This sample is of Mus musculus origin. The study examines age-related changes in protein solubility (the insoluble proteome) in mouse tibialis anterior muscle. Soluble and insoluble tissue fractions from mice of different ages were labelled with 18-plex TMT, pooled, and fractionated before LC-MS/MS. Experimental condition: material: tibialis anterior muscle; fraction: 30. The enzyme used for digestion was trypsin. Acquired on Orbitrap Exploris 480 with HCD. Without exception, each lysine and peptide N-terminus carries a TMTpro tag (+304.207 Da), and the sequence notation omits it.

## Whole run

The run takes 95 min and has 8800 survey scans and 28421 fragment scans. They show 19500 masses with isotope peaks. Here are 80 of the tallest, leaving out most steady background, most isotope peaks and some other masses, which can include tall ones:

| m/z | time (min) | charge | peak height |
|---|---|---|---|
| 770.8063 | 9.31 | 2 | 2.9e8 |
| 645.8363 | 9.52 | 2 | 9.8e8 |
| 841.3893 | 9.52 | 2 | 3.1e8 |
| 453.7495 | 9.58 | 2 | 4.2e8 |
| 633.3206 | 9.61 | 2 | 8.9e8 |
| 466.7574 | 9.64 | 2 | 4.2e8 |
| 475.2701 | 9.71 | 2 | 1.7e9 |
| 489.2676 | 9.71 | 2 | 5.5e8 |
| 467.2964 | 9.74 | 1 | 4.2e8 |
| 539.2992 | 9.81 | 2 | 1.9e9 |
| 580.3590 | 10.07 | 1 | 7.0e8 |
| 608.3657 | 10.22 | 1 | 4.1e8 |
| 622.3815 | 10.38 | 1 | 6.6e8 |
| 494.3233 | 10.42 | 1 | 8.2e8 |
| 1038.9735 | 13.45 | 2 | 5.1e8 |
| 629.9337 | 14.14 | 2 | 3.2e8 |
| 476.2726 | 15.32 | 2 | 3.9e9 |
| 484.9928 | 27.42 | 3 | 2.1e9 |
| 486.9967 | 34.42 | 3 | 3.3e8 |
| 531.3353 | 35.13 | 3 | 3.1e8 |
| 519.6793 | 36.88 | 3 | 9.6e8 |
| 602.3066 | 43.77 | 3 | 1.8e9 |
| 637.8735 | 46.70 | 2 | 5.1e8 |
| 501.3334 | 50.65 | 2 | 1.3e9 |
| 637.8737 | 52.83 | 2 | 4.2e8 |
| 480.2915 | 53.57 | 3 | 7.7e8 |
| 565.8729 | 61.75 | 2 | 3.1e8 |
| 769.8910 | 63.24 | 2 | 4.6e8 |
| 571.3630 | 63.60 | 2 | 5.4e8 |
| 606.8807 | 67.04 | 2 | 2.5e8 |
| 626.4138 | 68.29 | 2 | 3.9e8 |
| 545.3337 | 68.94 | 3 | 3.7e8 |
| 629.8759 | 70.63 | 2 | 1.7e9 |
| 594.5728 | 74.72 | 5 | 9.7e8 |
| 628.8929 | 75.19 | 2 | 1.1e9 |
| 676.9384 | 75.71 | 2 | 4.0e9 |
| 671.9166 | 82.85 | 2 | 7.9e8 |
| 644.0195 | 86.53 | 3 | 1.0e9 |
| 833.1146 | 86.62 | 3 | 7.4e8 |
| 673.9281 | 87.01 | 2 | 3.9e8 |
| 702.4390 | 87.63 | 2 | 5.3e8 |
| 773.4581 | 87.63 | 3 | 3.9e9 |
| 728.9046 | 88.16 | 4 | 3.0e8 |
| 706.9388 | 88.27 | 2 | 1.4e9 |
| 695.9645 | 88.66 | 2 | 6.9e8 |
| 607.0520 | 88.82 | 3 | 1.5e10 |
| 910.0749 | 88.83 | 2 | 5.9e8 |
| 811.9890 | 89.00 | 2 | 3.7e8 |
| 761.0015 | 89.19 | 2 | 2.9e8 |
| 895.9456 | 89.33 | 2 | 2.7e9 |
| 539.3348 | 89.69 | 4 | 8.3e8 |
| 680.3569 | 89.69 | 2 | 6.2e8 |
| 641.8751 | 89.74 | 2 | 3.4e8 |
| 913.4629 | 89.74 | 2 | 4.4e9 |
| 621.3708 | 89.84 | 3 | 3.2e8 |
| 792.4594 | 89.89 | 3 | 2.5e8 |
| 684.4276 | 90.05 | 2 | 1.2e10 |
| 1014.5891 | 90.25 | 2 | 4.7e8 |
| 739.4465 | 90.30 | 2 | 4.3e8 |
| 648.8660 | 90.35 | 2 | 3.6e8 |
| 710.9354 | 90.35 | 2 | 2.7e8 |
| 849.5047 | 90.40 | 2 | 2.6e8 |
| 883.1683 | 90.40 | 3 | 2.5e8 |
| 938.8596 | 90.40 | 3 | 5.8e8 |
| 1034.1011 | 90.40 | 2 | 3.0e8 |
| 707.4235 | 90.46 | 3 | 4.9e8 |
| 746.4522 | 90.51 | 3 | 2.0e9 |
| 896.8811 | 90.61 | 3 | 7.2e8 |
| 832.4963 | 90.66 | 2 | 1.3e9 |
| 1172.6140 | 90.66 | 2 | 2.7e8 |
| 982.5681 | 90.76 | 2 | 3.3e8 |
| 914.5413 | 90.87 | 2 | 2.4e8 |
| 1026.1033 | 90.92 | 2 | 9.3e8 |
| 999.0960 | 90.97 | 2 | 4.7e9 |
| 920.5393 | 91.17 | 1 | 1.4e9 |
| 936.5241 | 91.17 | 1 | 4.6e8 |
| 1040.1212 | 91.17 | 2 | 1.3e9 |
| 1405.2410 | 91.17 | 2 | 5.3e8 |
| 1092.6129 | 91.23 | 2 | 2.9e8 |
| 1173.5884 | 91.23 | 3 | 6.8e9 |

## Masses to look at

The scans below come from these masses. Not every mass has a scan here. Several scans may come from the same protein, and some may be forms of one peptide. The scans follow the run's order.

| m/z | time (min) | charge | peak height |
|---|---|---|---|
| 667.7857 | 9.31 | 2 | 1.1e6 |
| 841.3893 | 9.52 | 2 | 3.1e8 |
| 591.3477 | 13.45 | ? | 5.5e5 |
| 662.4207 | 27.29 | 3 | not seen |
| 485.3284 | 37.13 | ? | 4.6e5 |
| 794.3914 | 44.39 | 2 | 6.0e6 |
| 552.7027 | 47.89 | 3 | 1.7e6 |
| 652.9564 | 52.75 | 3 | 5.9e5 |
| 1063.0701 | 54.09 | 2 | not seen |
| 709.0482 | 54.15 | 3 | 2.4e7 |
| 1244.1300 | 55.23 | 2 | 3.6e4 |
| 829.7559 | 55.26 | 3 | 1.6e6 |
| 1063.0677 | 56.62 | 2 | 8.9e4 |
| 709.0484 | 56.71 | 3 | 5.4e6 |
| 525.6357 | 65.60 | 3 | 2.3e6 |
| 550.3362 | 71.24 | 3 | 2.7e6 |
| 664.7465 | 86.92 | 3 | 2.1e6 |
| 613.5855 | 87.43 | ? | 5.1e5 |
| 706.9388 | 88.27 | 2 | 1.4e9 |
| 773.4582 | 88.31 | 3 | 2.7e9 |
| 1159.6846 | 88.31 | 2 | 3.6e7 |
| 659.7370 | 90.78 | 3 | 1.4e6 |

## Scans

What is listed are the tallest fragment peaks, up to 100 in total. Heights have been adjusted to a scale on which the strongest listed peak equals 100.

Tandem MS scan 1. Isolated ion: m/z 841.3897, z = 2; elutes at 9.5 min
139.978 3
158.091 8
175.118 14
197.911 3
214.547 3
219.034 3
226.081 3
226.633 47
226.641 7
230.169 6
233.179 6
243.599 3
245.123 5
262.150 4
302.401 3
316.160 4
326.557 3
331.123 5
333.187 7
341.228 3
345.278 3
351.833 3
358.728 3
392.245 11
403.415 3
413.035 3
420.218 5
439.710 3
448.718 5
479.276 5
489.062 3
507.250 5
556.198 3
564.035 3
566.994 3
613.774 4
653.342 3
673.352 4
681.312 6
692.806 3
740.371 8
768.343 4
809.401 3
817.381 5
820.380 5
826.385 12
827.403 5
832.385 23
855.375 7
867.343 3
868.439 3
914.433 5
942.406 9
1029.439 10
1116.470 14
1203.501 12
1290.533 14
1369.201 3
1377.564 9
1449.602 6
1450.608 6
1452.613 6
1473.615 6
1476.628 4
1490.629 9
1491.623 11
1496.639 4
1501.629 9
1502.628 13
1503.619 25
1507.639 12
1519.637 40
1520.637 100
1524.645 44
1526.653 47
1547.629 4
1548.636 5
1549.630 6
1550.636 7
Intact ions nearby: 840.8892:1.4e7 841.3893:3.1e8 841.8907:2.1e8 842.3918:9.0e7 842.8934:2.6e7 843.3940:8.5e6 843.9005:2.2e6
ID: SSSSSSSSSSSSASR 99%
From: Heat shock protein beta-7 (Hspb7, P35385)
Marked peaks:
175.118 y1
262.150 y2
333.187 y3
420.218 y4
507.250 y5
681.312 y7
768.343 y8
855.375 y9
942.406 y10
1029.439 y11
1116.470 y12
1203.501 y13
1290.533 y14
392.245 b1
479.276 b2
653.342 b4
740.371 b5
827.403 b6
914.433 b7
158.091 y1-NH3
245.123 y2-NH3
316.160 y3-NH3
832.385 precursor-H2O(2+)

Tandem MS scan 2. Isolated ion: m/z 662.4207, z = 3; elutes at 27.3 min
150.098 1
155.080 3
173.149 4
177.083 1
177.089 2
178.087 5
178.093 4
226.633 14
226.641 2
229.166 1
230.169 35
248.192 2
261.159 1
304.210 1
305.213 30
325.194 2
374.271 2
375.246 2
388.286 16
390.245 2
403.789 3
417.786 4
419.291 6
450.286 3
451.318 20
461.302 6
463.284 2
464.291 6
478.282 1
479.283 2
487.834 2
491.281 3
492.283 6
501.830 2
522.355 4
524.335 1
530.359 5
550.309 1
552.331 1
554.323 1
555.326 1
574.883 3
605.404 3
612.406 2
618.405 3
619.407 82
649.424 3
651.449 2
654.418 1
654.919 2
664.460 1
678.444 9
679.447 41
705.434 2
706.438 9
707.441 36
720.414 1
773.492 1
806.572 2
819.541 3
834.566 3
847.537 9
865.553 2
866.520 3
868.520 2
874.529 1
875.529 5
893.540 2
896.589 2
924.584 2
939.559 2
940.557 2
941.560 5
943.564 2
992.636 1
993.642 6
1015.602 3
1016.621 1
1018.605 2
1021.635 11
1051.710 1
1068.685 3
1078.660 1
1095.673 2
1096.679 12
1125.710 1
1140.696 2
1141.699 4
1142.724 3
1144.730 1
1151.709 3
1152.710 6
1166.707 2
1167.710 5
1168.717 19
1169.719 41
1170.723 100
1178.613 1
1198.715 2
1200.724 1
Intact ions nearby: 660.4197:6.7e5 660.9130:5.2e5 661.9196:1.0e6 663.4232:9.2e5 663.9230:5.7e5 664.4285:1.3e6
ID: not identified

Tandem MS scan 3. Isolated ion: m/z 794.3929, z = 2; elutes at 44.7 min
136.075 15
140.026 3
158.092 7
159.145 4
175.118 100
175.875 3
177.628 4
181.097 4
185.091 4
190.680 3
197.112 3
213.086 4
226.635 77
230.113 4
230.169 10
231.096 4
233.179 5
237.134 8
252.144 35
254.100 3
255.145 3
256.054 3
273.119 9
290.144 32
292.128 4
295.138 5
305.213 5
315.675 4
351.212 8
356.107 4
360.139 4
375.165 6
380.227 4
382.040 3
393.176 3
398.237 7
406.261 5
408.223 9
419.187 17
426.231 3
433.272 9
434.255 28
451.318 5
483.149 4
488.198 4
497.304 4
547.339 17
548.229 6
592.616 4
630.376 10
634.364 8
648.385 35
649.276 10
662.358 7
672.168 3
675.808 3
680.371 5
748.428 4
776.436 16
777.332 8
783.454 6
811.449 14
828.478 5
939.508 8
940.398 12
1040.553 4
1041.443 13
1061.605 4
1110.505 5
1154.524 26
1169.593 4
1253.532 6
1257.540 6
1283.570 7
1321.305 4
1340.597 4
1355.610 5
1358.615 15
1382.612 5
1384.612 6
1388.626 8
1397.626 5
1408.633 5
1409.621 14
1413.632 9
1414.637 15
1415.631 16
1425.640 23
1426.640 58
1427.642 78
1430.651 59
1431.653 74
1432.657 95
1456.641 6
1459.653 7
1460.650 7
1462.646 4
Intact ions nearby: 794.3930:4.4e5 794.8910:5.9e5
ID: ELTYQTEEDR 99%
From: Myosin-4 (Myh4, Q5SX39) (or a close relative)
Marked peaks:
175.118 y1
290.144 y2
419.187 y3
548.229 y4
649.276 y5
777.332 y6
940.398 y7
1041.443 y8
1154.524 y9
434.255 b1
547.339 b2
648.385 b3
811.449 b4
939.508 b5
1040.553 b6
1169.593 b7
158.092 y1-NH3
273.119 y2-NH3
630.376 b3-H2O
406.261 a1
783.454 a4
360.139 internal-TEE
375.165 internal-TYQ-H2O
393.176 internal-TYQ
488.198 internal-QTEE
136.075 imm(Y)
305.213 intact tag

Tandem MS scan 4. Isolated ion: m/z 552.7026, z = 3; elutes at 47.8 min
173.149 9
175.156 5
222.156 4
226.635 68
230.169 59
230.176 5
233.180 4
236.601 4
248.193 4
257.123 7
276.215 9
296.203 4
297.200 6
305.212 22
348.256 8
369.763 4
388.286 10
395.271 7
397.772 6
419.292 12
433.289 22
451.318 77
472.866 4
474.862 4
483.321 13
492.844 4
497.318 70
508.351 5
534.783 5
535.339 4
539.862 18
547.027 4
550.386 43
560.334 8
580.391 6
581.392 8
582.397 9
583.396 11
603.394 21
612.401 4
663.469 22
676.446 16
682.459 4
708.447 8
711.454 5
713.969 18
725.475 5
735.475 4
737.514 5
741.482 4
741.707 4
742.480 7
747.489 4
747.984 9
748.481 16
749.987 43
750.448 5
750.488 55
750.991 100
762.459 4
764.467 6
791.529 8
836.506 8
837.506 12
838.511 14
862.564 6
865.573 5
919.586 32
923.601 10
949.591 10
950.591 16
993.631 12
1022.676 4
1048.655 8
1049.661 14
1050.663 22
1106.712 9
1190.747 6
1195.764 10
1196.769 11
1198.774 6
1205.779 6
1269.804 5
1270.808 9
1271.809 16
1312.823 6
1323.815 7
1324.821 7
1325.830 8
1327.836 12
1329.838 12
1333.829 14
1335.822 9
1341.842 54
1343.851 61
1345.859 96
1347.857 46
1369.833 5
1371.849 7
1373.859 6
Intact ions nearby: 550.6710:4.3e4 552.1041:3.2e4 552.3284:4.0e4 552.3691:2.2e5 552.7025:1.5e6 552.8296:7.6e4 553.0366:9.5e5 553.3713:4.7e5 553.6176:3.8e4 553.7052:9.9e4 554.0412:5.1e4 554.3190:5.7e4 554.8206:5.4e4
ID: KGAQIVK 99%
From: Ankyrin-1 (Ank1, Q02357)
Marked peaks:
451.318 y1
550.386 y2
663.469 y3
791.529 y4
862.564 y5
919.586 y6
737.514 b1
397.772 b2(2+)
865.573 b3
433.289 b3(2+)
993.631 b4
497.318 b4(2+)
1106.712 b5
1205.779 b6
603.394 b6(2+)
547.027 precursor-NH3(3+)
257.123 internal-GAQ
305.212 intact tag

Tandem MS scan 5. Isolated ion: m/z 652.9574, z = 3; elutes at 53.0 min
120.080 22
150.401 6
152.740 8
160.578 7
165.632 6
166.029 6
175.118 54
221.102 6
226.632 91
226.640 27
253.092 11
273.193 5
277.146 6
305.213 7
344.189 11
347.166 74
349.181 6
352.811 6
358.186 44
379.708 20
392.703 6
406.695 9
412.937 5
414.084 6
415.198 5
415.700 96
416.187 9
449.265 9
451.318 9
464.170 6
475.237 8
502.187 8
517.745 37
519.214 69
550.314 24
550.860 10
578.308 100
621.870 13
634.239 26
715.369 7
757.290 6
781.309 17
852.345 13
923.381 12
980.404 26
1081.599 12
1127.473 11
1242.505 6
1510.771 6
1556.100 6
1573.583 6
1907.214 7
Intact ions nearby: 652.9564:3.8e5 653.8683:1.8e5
ID: SGEHDFGAAFDGDGDR 99%
From: Phosphoglucomutase-1 (Pgm1, Q9D0F9)
Marked peaks:
175.118 y1
347.166 y3
519.214 y5
634.239 y6
781.309 y7
852.345 y8
923.381 y9
980.404 y10
1127.473 y11
1242.505 y12
449.265 b2
578.308 b3
715.369 b4
358.186 b4(2+)
415.700 b5(2+)
517.745 b7(2+)
502.187 y5-NH3
349.181 b4-H2O(2+)
406.695 b5-H2O(2+)
550.314 a3
253.092 internal-HD
120.080 imm(F)
305.213 intact tag

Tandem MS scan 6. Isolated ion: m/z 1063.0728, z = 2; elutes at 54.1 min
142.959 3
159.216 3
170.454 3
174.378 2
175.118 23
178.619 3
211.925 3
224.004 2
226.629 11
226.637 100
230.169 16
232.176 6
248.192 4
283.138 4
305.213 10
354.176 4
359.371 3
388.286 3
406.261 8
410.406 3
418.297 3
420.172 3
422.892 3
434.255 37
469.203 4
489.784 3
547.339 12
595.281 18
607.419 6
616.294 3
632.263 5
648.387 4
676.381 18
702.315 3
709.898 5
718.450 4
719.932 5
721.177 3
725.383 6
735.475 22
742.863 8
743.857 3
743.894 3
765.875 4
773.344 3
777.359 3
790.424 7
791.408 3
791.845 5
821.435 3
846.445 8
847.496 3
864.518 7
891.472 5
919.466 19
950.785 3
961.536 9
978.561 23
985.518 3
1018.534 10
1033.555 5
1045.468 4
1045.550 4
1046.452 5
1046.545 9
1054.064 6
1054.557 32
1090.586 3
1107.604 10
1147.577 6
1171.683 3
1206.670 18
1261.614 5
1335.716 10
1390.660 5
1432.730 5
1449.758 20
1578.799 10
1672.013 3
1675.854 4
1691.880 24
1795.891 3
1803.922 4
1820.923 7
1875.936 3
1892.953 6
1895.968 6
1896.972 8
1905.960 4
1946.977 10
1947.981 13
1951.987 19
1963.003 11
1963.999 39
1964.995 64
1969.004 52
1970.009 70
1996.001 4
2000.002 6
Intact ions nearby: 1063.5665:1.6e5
ID: ELENEVENEQKR 99%
From: Myosin-4 (Myh4, Q5SX39)
Marked peaks:
175.118 y1
607.419 y2
735.475 y3
864.518 y4
978.561 y5
1107.604 y6
1206.670 y7
1335.716 y8
1449.758 y9
725.383 y9(2+)
1578.799 y10
1691.880 y11
846.445 y11(2+)
434.255 b1
547.339 b2
676.381 b3
790.424 b4
919.466 b5
1018.534 b6
1147.577 b7
1261.614 b8
1390.660 b9
718.450 y3-NH3
847.496 y4-NH3
961.536 y5-NH3
1090.586 y6-NH3
1432.730 y9-NH3
406.261 a1
648.387 a3
891.472 a5
1054.064 precursor-H2O(2+)
1054.557 precursor-NH3(2+)
305.213 intact tag

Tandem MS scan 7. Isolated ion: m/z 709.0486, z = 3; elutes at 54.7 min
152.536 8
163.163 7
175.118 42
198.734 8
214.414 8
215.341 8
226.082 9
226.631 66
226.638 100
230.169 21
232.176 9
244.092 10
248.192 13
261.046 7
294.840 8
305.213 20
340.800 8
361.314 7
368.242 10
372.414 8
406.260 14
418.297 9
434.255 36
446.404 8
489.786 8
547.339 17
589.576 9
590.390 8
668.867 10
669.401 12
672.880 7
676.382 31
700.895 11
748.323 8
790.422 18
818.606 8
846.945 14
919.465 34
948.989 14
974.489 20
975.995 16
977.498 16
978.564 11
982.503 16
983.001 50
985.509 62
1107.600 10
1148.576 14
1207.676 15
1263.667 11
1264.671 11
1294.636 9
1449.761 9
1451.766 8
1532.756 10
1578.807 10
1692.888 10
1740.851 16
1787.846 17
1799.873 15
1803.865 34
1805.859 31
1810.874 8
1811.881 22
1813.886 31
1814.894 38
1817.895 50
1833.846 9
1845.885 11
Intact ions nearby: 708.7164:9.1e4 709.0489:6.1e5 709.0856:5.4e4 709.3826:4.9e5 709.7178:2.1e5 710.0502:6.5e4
The same neutral mass as scan 6, in a different charge state. The peaks in common include scan 6's b3, b4, b5, y1, y5, y6, y9 and y10.
ID: ELENEVENEQKR 99%
From: Myosin-4 (Myh4, Q5SX39)
Marked peaks:
175.118 y1
368.242 y3(2+)
978.564 y5
489.786 y5(2+)
1107.600 y6
1449.761 y9
1578.807 y10
434.255 b1
547.339 b2
676.382 b3
790.422 b4
919.465 b5
590.390 y2-NH3
406.260 a1
305.213 intact tag

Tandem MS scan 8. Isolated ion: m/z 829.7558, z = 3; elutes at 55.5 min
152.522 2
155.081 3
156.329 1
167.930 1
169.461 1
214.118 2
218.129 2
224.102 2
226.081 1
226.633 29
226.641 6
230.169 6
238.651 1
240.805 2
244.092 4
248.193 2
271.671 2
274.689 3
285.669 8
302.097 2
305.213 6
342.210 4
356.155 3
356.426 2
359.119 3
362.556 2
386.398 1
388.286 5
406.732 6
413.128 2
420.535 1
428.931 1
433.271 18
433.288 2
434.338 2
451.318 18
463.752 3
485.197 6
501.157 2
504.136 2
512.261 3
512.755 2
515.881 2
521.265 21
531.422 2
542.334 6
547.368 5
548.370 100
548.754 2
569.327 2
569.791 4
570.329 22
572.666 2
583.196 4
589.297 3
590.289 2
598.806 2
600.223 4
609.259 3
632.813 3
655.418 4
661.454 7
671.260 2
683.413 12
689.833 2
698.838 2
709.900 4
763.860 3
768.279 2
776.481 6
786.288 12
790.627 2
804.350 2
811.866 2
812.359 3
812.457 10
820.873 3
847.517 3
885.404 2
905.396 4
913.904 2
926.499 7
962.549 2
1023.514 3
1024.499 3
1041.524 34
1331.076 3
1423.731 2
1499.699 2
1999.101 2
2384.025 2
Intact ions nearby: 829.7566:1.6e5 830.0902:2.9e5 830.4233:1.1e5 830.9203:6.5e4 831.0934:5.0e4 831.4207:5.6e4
ID: QHLENDPGSNEDADIPK 99%
From: Thioredoxin-like protein 1 (Txnl1, Q8CDN6)
Marked peaks:
451.318 y1
548.370 y2
274.689 y2(2+)
661.454 y3
776.481 y4
847.517 y5
962.549 y6
433.271 b1
570.329 b2
285.669 b2(2+)
683.413 b3
342.210 b3(2+)
812.457 b4
406.732 b4(2+)
926.499 b5
463.752 b5(2+)
1041.524 b6
521.265 b6(2+)
569.791 b7(2+)
698.838 b10(2+)
820.873 b12(2+)
913.904 b14(2+)
1023.514 b6-H2O
1024.499 b6-NH3
512.261 b6-H2O(2+)
512.755 b6-NH3(2+)
589.297 b8-H2O(2+)
632.813 b9-H2O(2+)
689.833 b10-H2O(2+)
811.866 b12-H2O(2+)
812.359 b12-NH3(2+)
905.396 b14-NH3(2+)
542.334 a2
655.418 a3
155.081 internal-PG
226.081 internal-EN-H2O
244.092 internal-EN
302.097 internal-DAD
356.155 internal-PGSN
359.119 internal-END
485.197 internal-PGSNE
600.223 internal-PGSNED
305.213 intact tag

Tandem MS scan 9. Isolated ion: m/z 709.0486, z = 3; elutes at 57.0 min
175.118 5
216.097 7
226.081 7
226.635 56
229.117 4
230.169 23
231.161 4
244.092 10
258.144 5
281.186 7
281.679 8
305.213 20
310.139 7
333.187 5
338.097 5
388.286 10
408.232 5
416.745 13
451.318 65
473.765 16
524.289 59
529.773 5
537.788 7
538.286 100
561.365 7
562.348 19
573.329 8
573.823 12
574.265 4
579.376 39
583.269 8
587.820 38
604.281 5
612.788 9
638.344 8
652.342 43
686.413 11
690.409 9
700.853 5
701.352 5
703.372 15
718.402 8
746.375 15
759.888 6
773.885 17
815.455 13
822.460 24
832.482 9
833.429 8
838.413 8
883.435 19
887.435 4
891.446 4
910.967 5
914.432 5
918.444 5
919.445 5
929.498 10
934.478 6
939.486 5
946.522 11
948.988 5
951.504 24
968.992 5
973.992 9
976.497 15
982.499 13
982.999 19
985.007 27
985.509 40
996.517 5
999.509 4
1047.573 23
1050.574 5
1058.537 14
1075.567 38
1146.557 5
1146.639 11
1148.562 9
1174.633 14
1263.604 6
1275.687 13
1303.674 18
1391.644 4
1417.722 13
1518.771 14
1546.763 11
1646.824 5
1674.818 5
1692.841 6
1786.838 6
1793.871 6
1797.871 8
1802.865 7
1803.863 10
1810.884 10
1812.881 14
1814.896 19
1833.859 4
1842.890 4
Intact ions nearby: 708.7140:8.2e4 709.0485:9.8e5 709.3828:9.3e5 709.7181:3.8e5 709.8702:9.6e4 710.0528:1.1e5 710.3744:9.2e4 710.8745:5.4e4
ID: RELENEVENEQK 99%
From: Myosin-4 (Myh4, Q5SX39)
Marked peaks:
451.318 y1
579.376 y2
822.460 y4
951.504 y5
1050.574 y6
231.161 b1(2+)
832.482 b4
416.745 b4(2+)
946.522 b5
473.765 b5(2+)
1075.567 b6
538.286 b6(2+)
1174.633 b7
587.820 b7(2+)
1303.674 b8
652.342 b8(2+)
1417.722 b9
1546.763 b10
773.885 b10(2+)
1674.818 b11
561.365 y2-H2O
562.348 y2-NH3
281.679 y2-NH3(2+)
690.409 y3-H2O
934.478 y5-NH3
759.888 y10-NH3(2+)
1646.824 y11-H2O
573.329 b2-NH3
686.413 b3-NH3
815.455 b4-NH3
408.232 b4-NH3(2+)
929.498 b5-NH3
1058.537 b6-NH3
529.773 b6-NH3(2+)
700.853 b9-NH3(2+)
1047.573 a6
1146.639 a7
1275.687 a8
1518.771 a10
703.372 precursor-NH3(3+)
216.097 internal-EN-CO
226.081 internal-EN-H2O
229.117 internal-EV
244.092 internal-EN
305.213 intact tag
701.352 b9-NH3(2+) isotope

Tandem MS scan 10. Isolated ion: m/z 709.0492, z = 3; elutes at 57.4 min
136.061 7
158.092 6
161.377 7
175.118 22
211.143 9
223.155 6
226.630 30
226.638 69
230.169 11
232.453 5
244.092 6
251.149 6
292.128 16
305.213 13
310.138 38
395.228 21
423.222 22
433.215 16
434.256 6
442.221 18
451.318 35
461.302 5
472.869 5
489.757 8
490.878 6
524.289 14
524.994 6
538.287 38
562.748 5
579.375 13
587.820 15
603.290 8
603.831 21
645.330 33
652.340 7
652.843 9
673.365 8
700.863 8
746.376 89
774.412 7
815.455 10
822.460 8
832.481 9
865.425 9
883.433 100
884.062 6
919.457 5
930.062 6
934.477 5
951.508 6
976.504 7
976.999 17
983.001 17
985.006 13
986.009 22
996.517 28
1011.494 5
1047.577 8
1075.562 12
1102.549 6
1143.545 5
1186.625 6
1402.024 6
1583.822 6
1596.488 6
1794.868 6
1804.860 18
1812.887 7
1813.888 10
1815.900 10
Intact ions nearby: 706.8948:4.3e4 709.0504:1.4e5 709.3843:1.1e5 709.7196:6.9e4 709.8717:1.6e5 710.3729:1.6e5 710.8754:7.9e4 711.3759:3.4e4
The same precursor as scan 9 and at about the same time. Shared peaks include that scan's b6, b6(2+), b7(2+), b8(2+), y1, y2, y4 and y5.
ID: RELENEVENEQK 99%
From: Myosin-4 (Myh4, Q5SX39)
Marked peaks:
451.318 y1
579.375 y2
822.460 y4
951.508 y5
832.481 b4
1075.562 b6
538.287 b6(2+)
587.820 b7(2+)
652.340 b8(2+)
934.477 y5-NH3
815.455 b4-NH3
1047.577 a6
305.213 intact tag
652.843 b8(2+) isotope

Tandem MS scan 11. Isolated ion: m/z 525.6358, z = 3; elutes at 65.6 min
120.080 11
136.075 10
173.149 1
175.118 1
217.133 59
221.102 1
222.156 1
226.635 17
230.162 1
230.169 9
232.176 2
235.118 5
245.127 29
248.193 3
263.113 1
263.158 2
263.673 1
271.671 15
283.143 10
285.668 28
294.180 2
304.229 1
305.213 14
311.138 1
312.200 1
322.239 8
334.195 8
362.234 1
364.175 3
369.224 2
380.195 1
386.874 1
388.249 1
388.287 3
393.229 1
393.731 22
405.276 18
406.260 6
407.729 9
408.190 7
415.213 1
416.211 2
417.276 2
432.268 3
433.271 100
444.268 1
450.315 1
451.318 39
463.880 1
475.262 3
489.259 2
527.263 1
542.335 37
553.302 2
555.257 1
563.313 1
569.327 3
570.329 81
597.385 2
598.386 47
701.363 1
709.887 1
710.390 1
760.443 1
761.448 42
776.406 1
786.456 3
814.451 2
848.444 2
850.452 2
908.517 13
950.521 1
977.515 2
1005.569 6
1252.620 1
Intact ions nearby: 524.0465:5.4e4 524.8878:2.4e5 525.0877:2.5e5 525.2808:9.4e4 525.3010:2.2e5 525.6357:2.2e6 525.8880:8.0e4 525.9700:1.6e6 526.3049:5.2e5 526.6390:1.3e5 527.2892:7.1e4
ID: QHPFYFK 99%
From: N-alpha-acetyltransferase 15, NatA auxiliary subunit (Naa15, Q80UM3)
Marked peaks:
451.318 y1
598.386 y2
761.448 y3
908.517 y4
1005.569 y5
433.271 b1
570.329 b2
285.668 b2(2+)
334.195 b3(2+)
814.451 b4
407.729 b4(2+)
977.515 b5
489.259 b5(2+)
553.302 b2-NH3
405.276 a1
542.335 a2
786.456 a4
217.133 internal-PF-CO
235.118 internal-HP
245.127 internal-PF
283.143 internal-FY-CO
311.138 internal-FY
408.190 internal-PFY
555.257 internal-PFYF
120.080 imm(F)
136.075 imm(Y)
305.213 intact tag

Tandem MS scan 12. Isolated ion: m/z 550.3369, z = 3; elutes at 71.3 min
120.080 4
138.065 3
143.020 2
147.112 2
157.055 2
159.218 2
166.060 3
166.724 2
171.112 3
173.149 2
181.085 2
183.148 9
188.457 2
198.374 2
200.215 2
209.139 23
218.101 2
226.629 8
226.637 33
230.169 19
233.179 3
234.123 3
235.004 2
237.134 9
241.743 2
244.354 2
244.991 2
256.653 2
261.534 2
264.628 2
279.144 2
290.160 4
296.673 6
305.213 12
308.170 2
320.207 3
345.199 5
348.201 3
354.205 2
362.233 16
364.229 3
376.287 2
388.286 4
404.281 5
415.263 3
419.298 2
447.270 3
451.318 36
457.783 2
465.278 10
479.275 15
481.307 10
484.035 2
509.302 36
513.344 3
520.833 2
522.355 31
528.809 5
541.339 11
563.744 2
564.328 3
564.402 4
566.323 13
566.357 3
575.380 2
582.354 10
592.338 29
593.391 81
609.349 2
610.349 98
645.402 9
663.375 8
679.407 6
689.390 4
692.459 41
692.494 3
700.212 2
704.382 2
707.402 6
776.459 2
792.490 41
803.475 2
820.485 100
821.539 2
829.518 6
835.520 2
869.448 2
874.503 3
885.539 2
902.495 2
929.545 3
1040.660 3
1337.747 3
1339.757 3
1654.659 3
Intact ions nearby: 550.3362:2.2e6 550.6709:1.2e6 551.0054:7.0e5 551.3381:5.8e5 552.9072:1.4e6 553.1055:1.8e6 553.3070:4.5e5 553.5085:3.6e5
ID: GFTPLHVAAK 99%
From: Ankyrin-1 (Ank1, Q02357) (or a close relative)
Marked peaks:
451.318 y1
522.355 y2
593.391 y3
692.459 y4
829.518 y5
415.263 y5(2+)
362.233 b1
509.302 b2
610.349 b3
707.402 b4
820.485 b5
479.275 b6(2+)
528.809 b7(2+)
564.328 b8(2+)
575.380 y3-H2O
592.338 b3-H2O
689.390 b4-H2O
481.307 a2
582.354 a3
679.407 a4
792.490 a5
171.112 internal-VA
209.139 internal-HV-CO
237.134 internal-HV
308.170 internal-HVA
348.201 internal-PLH
447.270 internal-PLHV
120.080 imm(F)
305.213 intact tag

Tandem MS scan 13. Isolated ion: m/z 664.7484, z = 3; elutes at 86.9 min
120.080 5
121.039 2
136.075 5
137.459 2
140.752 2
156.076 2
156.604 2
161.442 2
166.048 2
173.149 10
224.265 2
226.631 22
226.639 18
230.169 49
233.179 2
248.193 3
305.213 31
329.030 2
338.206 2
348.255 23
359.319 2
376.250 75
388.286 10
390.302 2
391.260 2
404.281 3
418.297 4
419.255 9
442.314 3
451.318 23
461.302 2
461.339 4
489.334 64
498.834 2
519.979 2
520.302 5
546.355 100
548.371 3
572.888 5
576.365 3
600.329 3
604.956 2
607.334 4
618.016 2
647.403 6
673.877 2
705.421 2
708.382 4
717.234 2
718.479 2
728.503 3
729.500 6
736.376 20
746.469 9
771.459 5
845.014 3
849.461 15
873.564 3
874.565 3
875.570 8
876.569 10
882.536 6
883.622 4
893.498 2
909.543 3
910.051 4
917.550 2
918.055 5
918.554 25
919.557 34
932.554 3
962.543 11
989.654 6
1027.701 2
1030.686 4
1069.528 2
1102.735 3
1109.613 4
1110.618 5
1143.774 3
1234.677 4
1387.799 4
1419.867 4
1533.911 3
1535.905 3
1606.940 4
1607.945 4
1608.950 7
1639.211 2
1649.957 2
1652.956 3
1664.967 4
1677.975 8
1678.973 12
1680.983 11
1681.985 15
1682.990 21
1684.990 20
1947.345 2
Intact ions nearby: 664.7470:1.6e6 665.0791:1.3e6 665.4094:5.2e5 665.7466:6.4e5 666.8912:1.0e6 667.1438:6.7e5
ID: NTSELLFKK 90%
From: Oxidoreductase NAD-binding domain-containing protein 1 (Oxnad1, Q8VE38)
Marked peaks:
451.318 y1
883.622 y2
442.314 y2(2+)
1030.686 y3
1143.774 y4
419.255 b1
520.302 b2
607.334 b3
736.376 b4
849.461 b5
962.543 b6
1109.613 b7
771.459 b8(2+)
391.260 a1
708.382 a4
120.080 imm(F)
305.213 intact tag
1110.618 b7 isotope

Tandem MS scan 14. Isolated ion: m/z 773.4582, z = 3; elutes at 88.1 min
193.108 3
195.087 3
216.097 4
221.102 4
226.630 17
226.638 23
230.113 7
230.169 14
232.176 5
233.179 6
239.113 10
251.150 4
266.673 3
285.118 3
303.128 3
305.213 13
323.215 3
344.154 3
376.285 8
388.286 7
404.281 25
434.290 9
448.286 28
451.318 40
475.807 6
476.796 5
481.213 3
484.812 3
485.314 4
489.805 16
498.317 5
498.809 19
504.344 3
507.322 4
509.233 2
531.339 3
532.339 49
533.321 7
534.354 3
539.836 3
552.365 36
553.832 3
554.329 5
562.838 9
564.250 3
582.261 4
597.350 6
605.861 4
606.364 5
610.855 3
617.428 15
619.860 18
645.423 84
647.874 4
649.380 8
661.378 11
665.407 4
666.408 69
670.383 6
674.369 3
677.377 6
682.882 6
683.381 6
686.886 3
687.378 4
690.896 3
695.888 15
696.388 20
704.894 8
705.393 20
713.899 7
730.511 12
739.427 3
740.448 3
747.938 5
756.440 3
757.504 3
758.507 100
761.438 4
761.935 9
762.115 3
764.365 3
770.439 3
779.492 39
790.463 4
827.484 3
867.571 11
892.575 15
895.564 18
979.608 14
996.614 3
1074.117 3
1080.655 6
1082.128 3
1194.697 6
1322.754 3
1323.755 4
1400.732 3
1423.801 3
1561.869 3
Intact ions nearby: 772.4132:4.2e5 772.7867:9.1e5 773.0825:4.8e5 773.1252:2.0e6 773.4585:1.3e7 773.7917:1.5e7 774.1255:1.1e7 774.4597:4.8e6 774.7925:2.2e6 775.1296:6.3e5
ID: VQLLHTQNTSLINTK 99%
From: Myosin-4 (Myh4, Q5SX39) (or a close relative)
Marked peaks:
451.318 y1
552.365 y2
666.408 y3
779.492 y4
892.575 y5
979.608 y6
1080.655 y7
1194.697 y8
1322.754 y9
1423.801 y10
404.281 b1
532.339 b2
645.423 b3
758.507 b4
895.564 b5
448.286 b5(2+)
996.614 b6
498.809 b6(2+)
562.838 b7(2+)
619.860 b8(2+)
670.383 b9(2+)
713.899 b10(2+)
770.439 b11(2+)
434.290 y1-NH3
534.354 y2-H2O
649.380 y3-NH3
489.805 b6-H2O(2+)
553.832 b7-H2O(2+)
554.329 b7-NH3(2+)
610.855 b8-H2O(2+)
661.378 b9-H2O(2+)
704.894 b10-H2O(2+)
705.393 b10-NH3(2+)
761.438 b11-H2O(2+)
761.935 b11-NH3(2+)
376.285 a1
504.344 a2
617.428 a3
730.511 a4
867.571 a5
216.097 internal-NT
221.102 internal-HT-H2O
230.113 internal-TQ
239.113 internal-HT
251.150 internal-LH
285.118 internal-NTS-H2O
303.128 internal-NTS
344.154 internal-TQN
481.213 internal-HTQN
305.213 intact tag
1323.755 y9 isotope

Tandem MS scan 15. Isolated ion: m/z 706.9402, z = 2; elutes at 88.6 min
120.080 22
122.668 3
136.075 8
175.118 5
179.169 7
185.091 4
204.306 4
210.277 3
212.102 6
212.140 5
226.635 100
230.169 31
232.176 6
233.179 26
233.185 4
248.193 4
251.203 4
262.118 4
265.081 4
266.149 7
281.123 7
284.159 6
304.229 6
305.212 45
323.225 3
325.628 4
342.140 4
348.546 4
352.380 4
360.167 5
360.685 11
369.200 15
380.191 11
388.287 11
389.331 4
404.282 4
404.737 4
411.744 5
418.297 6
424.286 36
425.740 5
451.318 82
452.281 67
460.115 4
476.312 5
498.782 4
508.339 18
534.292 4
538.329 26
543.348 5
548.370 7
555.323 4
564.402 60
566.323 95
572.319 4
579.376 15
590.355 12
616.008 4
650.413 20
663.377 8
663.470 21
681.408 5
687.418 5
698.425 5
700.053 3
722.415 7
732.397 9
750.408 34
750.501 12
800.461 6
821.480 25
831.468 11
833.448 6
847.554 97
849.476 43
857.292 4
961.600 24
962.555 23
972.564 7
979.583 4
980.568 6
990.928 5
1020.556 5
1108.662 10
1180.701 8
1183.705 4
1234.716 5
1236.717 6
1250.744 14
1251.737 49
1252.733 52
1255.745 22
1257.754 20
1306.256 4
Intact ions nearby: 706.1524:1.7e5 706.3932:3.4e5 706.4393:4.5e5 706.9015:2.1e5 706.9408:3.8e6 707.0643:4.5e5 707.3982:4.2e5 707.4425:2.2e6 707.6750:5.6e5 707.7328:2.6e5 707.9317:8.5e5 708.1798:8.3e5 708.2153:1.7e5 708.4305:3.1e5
ID: FNPSVLK 99%
From: Isoform 2 of LIM domain-binding protein 3 (Ldb3, Q9JKS4-2) (or a close relative)
Marked peaks:
451.318 y1
564.402 y2
663.470 y3
750.501 y4
847.554 y5
961.600 y6
452.281 b1
566.323 b2
663.377 b3
750.408 b4
849.476 b5
962.555 b6
732.397 b4-H2O
831.468 b5-H2O
538.329 a2
722.415 a4
821.480 a5
698.425 precursor-NH3(2+)
185.091 internal-PS
212.102 internal-NP
266.149 internal-PSV-H2O
284.159 internal-PSV
120.080 imm(F)
305.212 intact tag

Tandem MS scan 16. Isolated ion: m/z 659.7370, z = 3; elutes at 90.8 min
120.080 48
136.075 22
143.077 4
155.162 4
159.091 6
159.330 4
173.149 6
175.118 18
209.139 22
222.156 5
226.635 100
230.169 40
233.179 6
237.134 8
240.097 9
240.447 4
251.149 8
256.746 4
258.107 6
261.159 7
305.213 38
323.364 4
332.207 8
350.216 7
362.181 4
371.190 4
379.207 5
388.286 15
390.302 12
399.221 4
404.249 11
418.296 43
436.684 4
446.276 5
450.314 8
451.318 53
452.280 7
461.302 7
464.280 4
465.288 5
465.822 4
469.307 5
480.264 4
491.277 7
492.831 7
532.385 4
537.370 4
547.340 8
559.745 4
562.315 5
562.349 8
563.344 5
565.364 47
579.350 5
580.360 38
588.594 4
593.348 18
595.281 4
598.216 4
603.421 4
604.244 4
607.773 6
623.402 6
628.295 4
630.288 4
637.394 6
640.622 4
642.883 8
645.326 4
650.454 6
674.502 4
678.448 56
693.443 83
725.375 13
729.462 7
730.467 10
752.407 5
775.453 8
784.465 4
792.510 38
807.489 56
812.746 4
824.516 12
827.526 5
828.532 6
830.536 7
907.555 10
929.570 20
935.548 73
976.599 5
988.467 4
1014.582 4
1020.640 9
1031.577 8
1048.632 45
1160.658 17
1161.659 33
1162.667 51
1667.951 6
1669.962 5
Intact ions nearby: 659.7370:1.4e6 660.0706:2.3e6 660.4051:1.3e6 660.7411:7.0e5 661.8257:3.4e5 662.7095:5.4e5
ID: LFLEQIHVLEK 99%
From: Major urinary protein 2 (Mup2, P11589)
Marked peaks:
451.318 y1
580.360 y2
693.443 y3
792.510 y4
929.570 y5
465.288 y5(2+)
418.296 b1
565.364 b2
678.448 b3
807.489 b4
935.548 b5
1048.632 b6
593.348 b7(2+)
642.883 b8(2+)
562.349 y2-H2O
390.302 a1
537.370 a2
650.454 a3
907.555 a5
1020.640 a6
209.139 internal-HV-CO
237.134 internal-HV
240.097 internal-EQ-H2O
251.149 internal-IH
258.107 internal-EQ
261.159 internal-FL
350.216 internal-IHV
371.190 internal-LEQ
379.207 internal-QIH
120.080 imm(F)
305.213 intact tag

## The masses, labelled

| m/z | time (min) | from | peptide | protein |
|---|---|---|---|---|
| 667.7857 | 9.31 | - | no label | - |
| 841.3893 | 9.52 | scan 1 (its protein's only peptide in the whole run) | SSSSSSSSSSSSASR | Hspb7 (rests on one peptide) |
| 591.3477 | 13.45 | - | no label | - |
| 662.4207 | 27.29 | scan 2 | no label | - |
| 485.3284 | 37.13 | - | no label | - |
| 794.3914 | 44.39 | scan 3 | ELTYQTEEDR | Myh4 (or a close relative) |
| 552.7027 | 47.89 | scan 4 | KGAQIVK | Ank1 |
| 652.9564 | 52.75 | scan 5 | SGEHDFGAAFDGDGDR | Pgm1 |
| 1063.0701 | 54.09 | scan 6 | ELENEVENEQKR | Myh4 |
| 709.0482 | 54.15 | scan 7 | ELENEVENEQKR | Myh4 |
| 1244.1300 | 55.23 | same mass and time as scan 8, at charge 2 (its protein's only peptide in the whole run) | QHLENDPGSNEDADIPK | Txnl1 (rests on one peptide) |
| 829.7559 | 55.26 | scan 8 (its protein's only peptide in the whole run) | QHLENDPGSNEDADIPK | Txnl1 (rests on one peptide) |
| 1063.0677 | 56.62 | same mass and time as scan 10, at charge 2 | RELENEVENEQK | Myh4 |
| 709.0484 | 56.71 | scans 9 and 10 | RELENEVENEQK | Myh4 |
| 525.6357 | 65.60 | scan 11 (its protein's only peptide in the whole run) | QHPFYFK | Naa15 (rests on one peptide) |
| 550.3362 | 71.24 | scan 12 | GFTPLHVAAK | Ank1 (or a close relative) |
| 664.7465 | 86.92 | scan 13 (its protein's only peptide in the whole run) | NTSELLFKK | Oxnad1 (rests on one peptide) |
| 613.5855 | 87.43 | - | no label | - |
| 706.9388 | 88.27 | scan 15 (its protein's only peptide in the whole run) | FNPSVLK | Ldb3 (or a close relative) (rests on one peptide) |
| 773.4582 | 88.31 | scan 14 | VQLLHTQNTSLINTK | Myh4 (or a close relative) |
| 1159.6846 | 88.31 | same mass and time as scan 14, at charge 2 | VQLLHTQNTSLINTK | Myh4 (or a close relative) |
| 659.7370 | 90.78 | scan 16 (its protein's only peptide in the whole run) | LFLEQIHVLEK | Mup2 (rests on one peptide) |

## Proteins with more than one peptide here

- Scans 3, 6, 7, 9, 10 and 14: 4 peptides of Myosin-4 (Myh4, Q5SX39). These scans cover residues 1717-1731, 1824-1836 and 1853-1862 of its 1939 residues. 2 of the peptides could also come from a close relative.
- Scans 4 and 12: 2 peptides of Ankyrin-1 (Ank1, Q02357). These scans cover residues 532-541 and 1847-1853 of its 1862 residues. 1 of the peptides could also come from a close relative.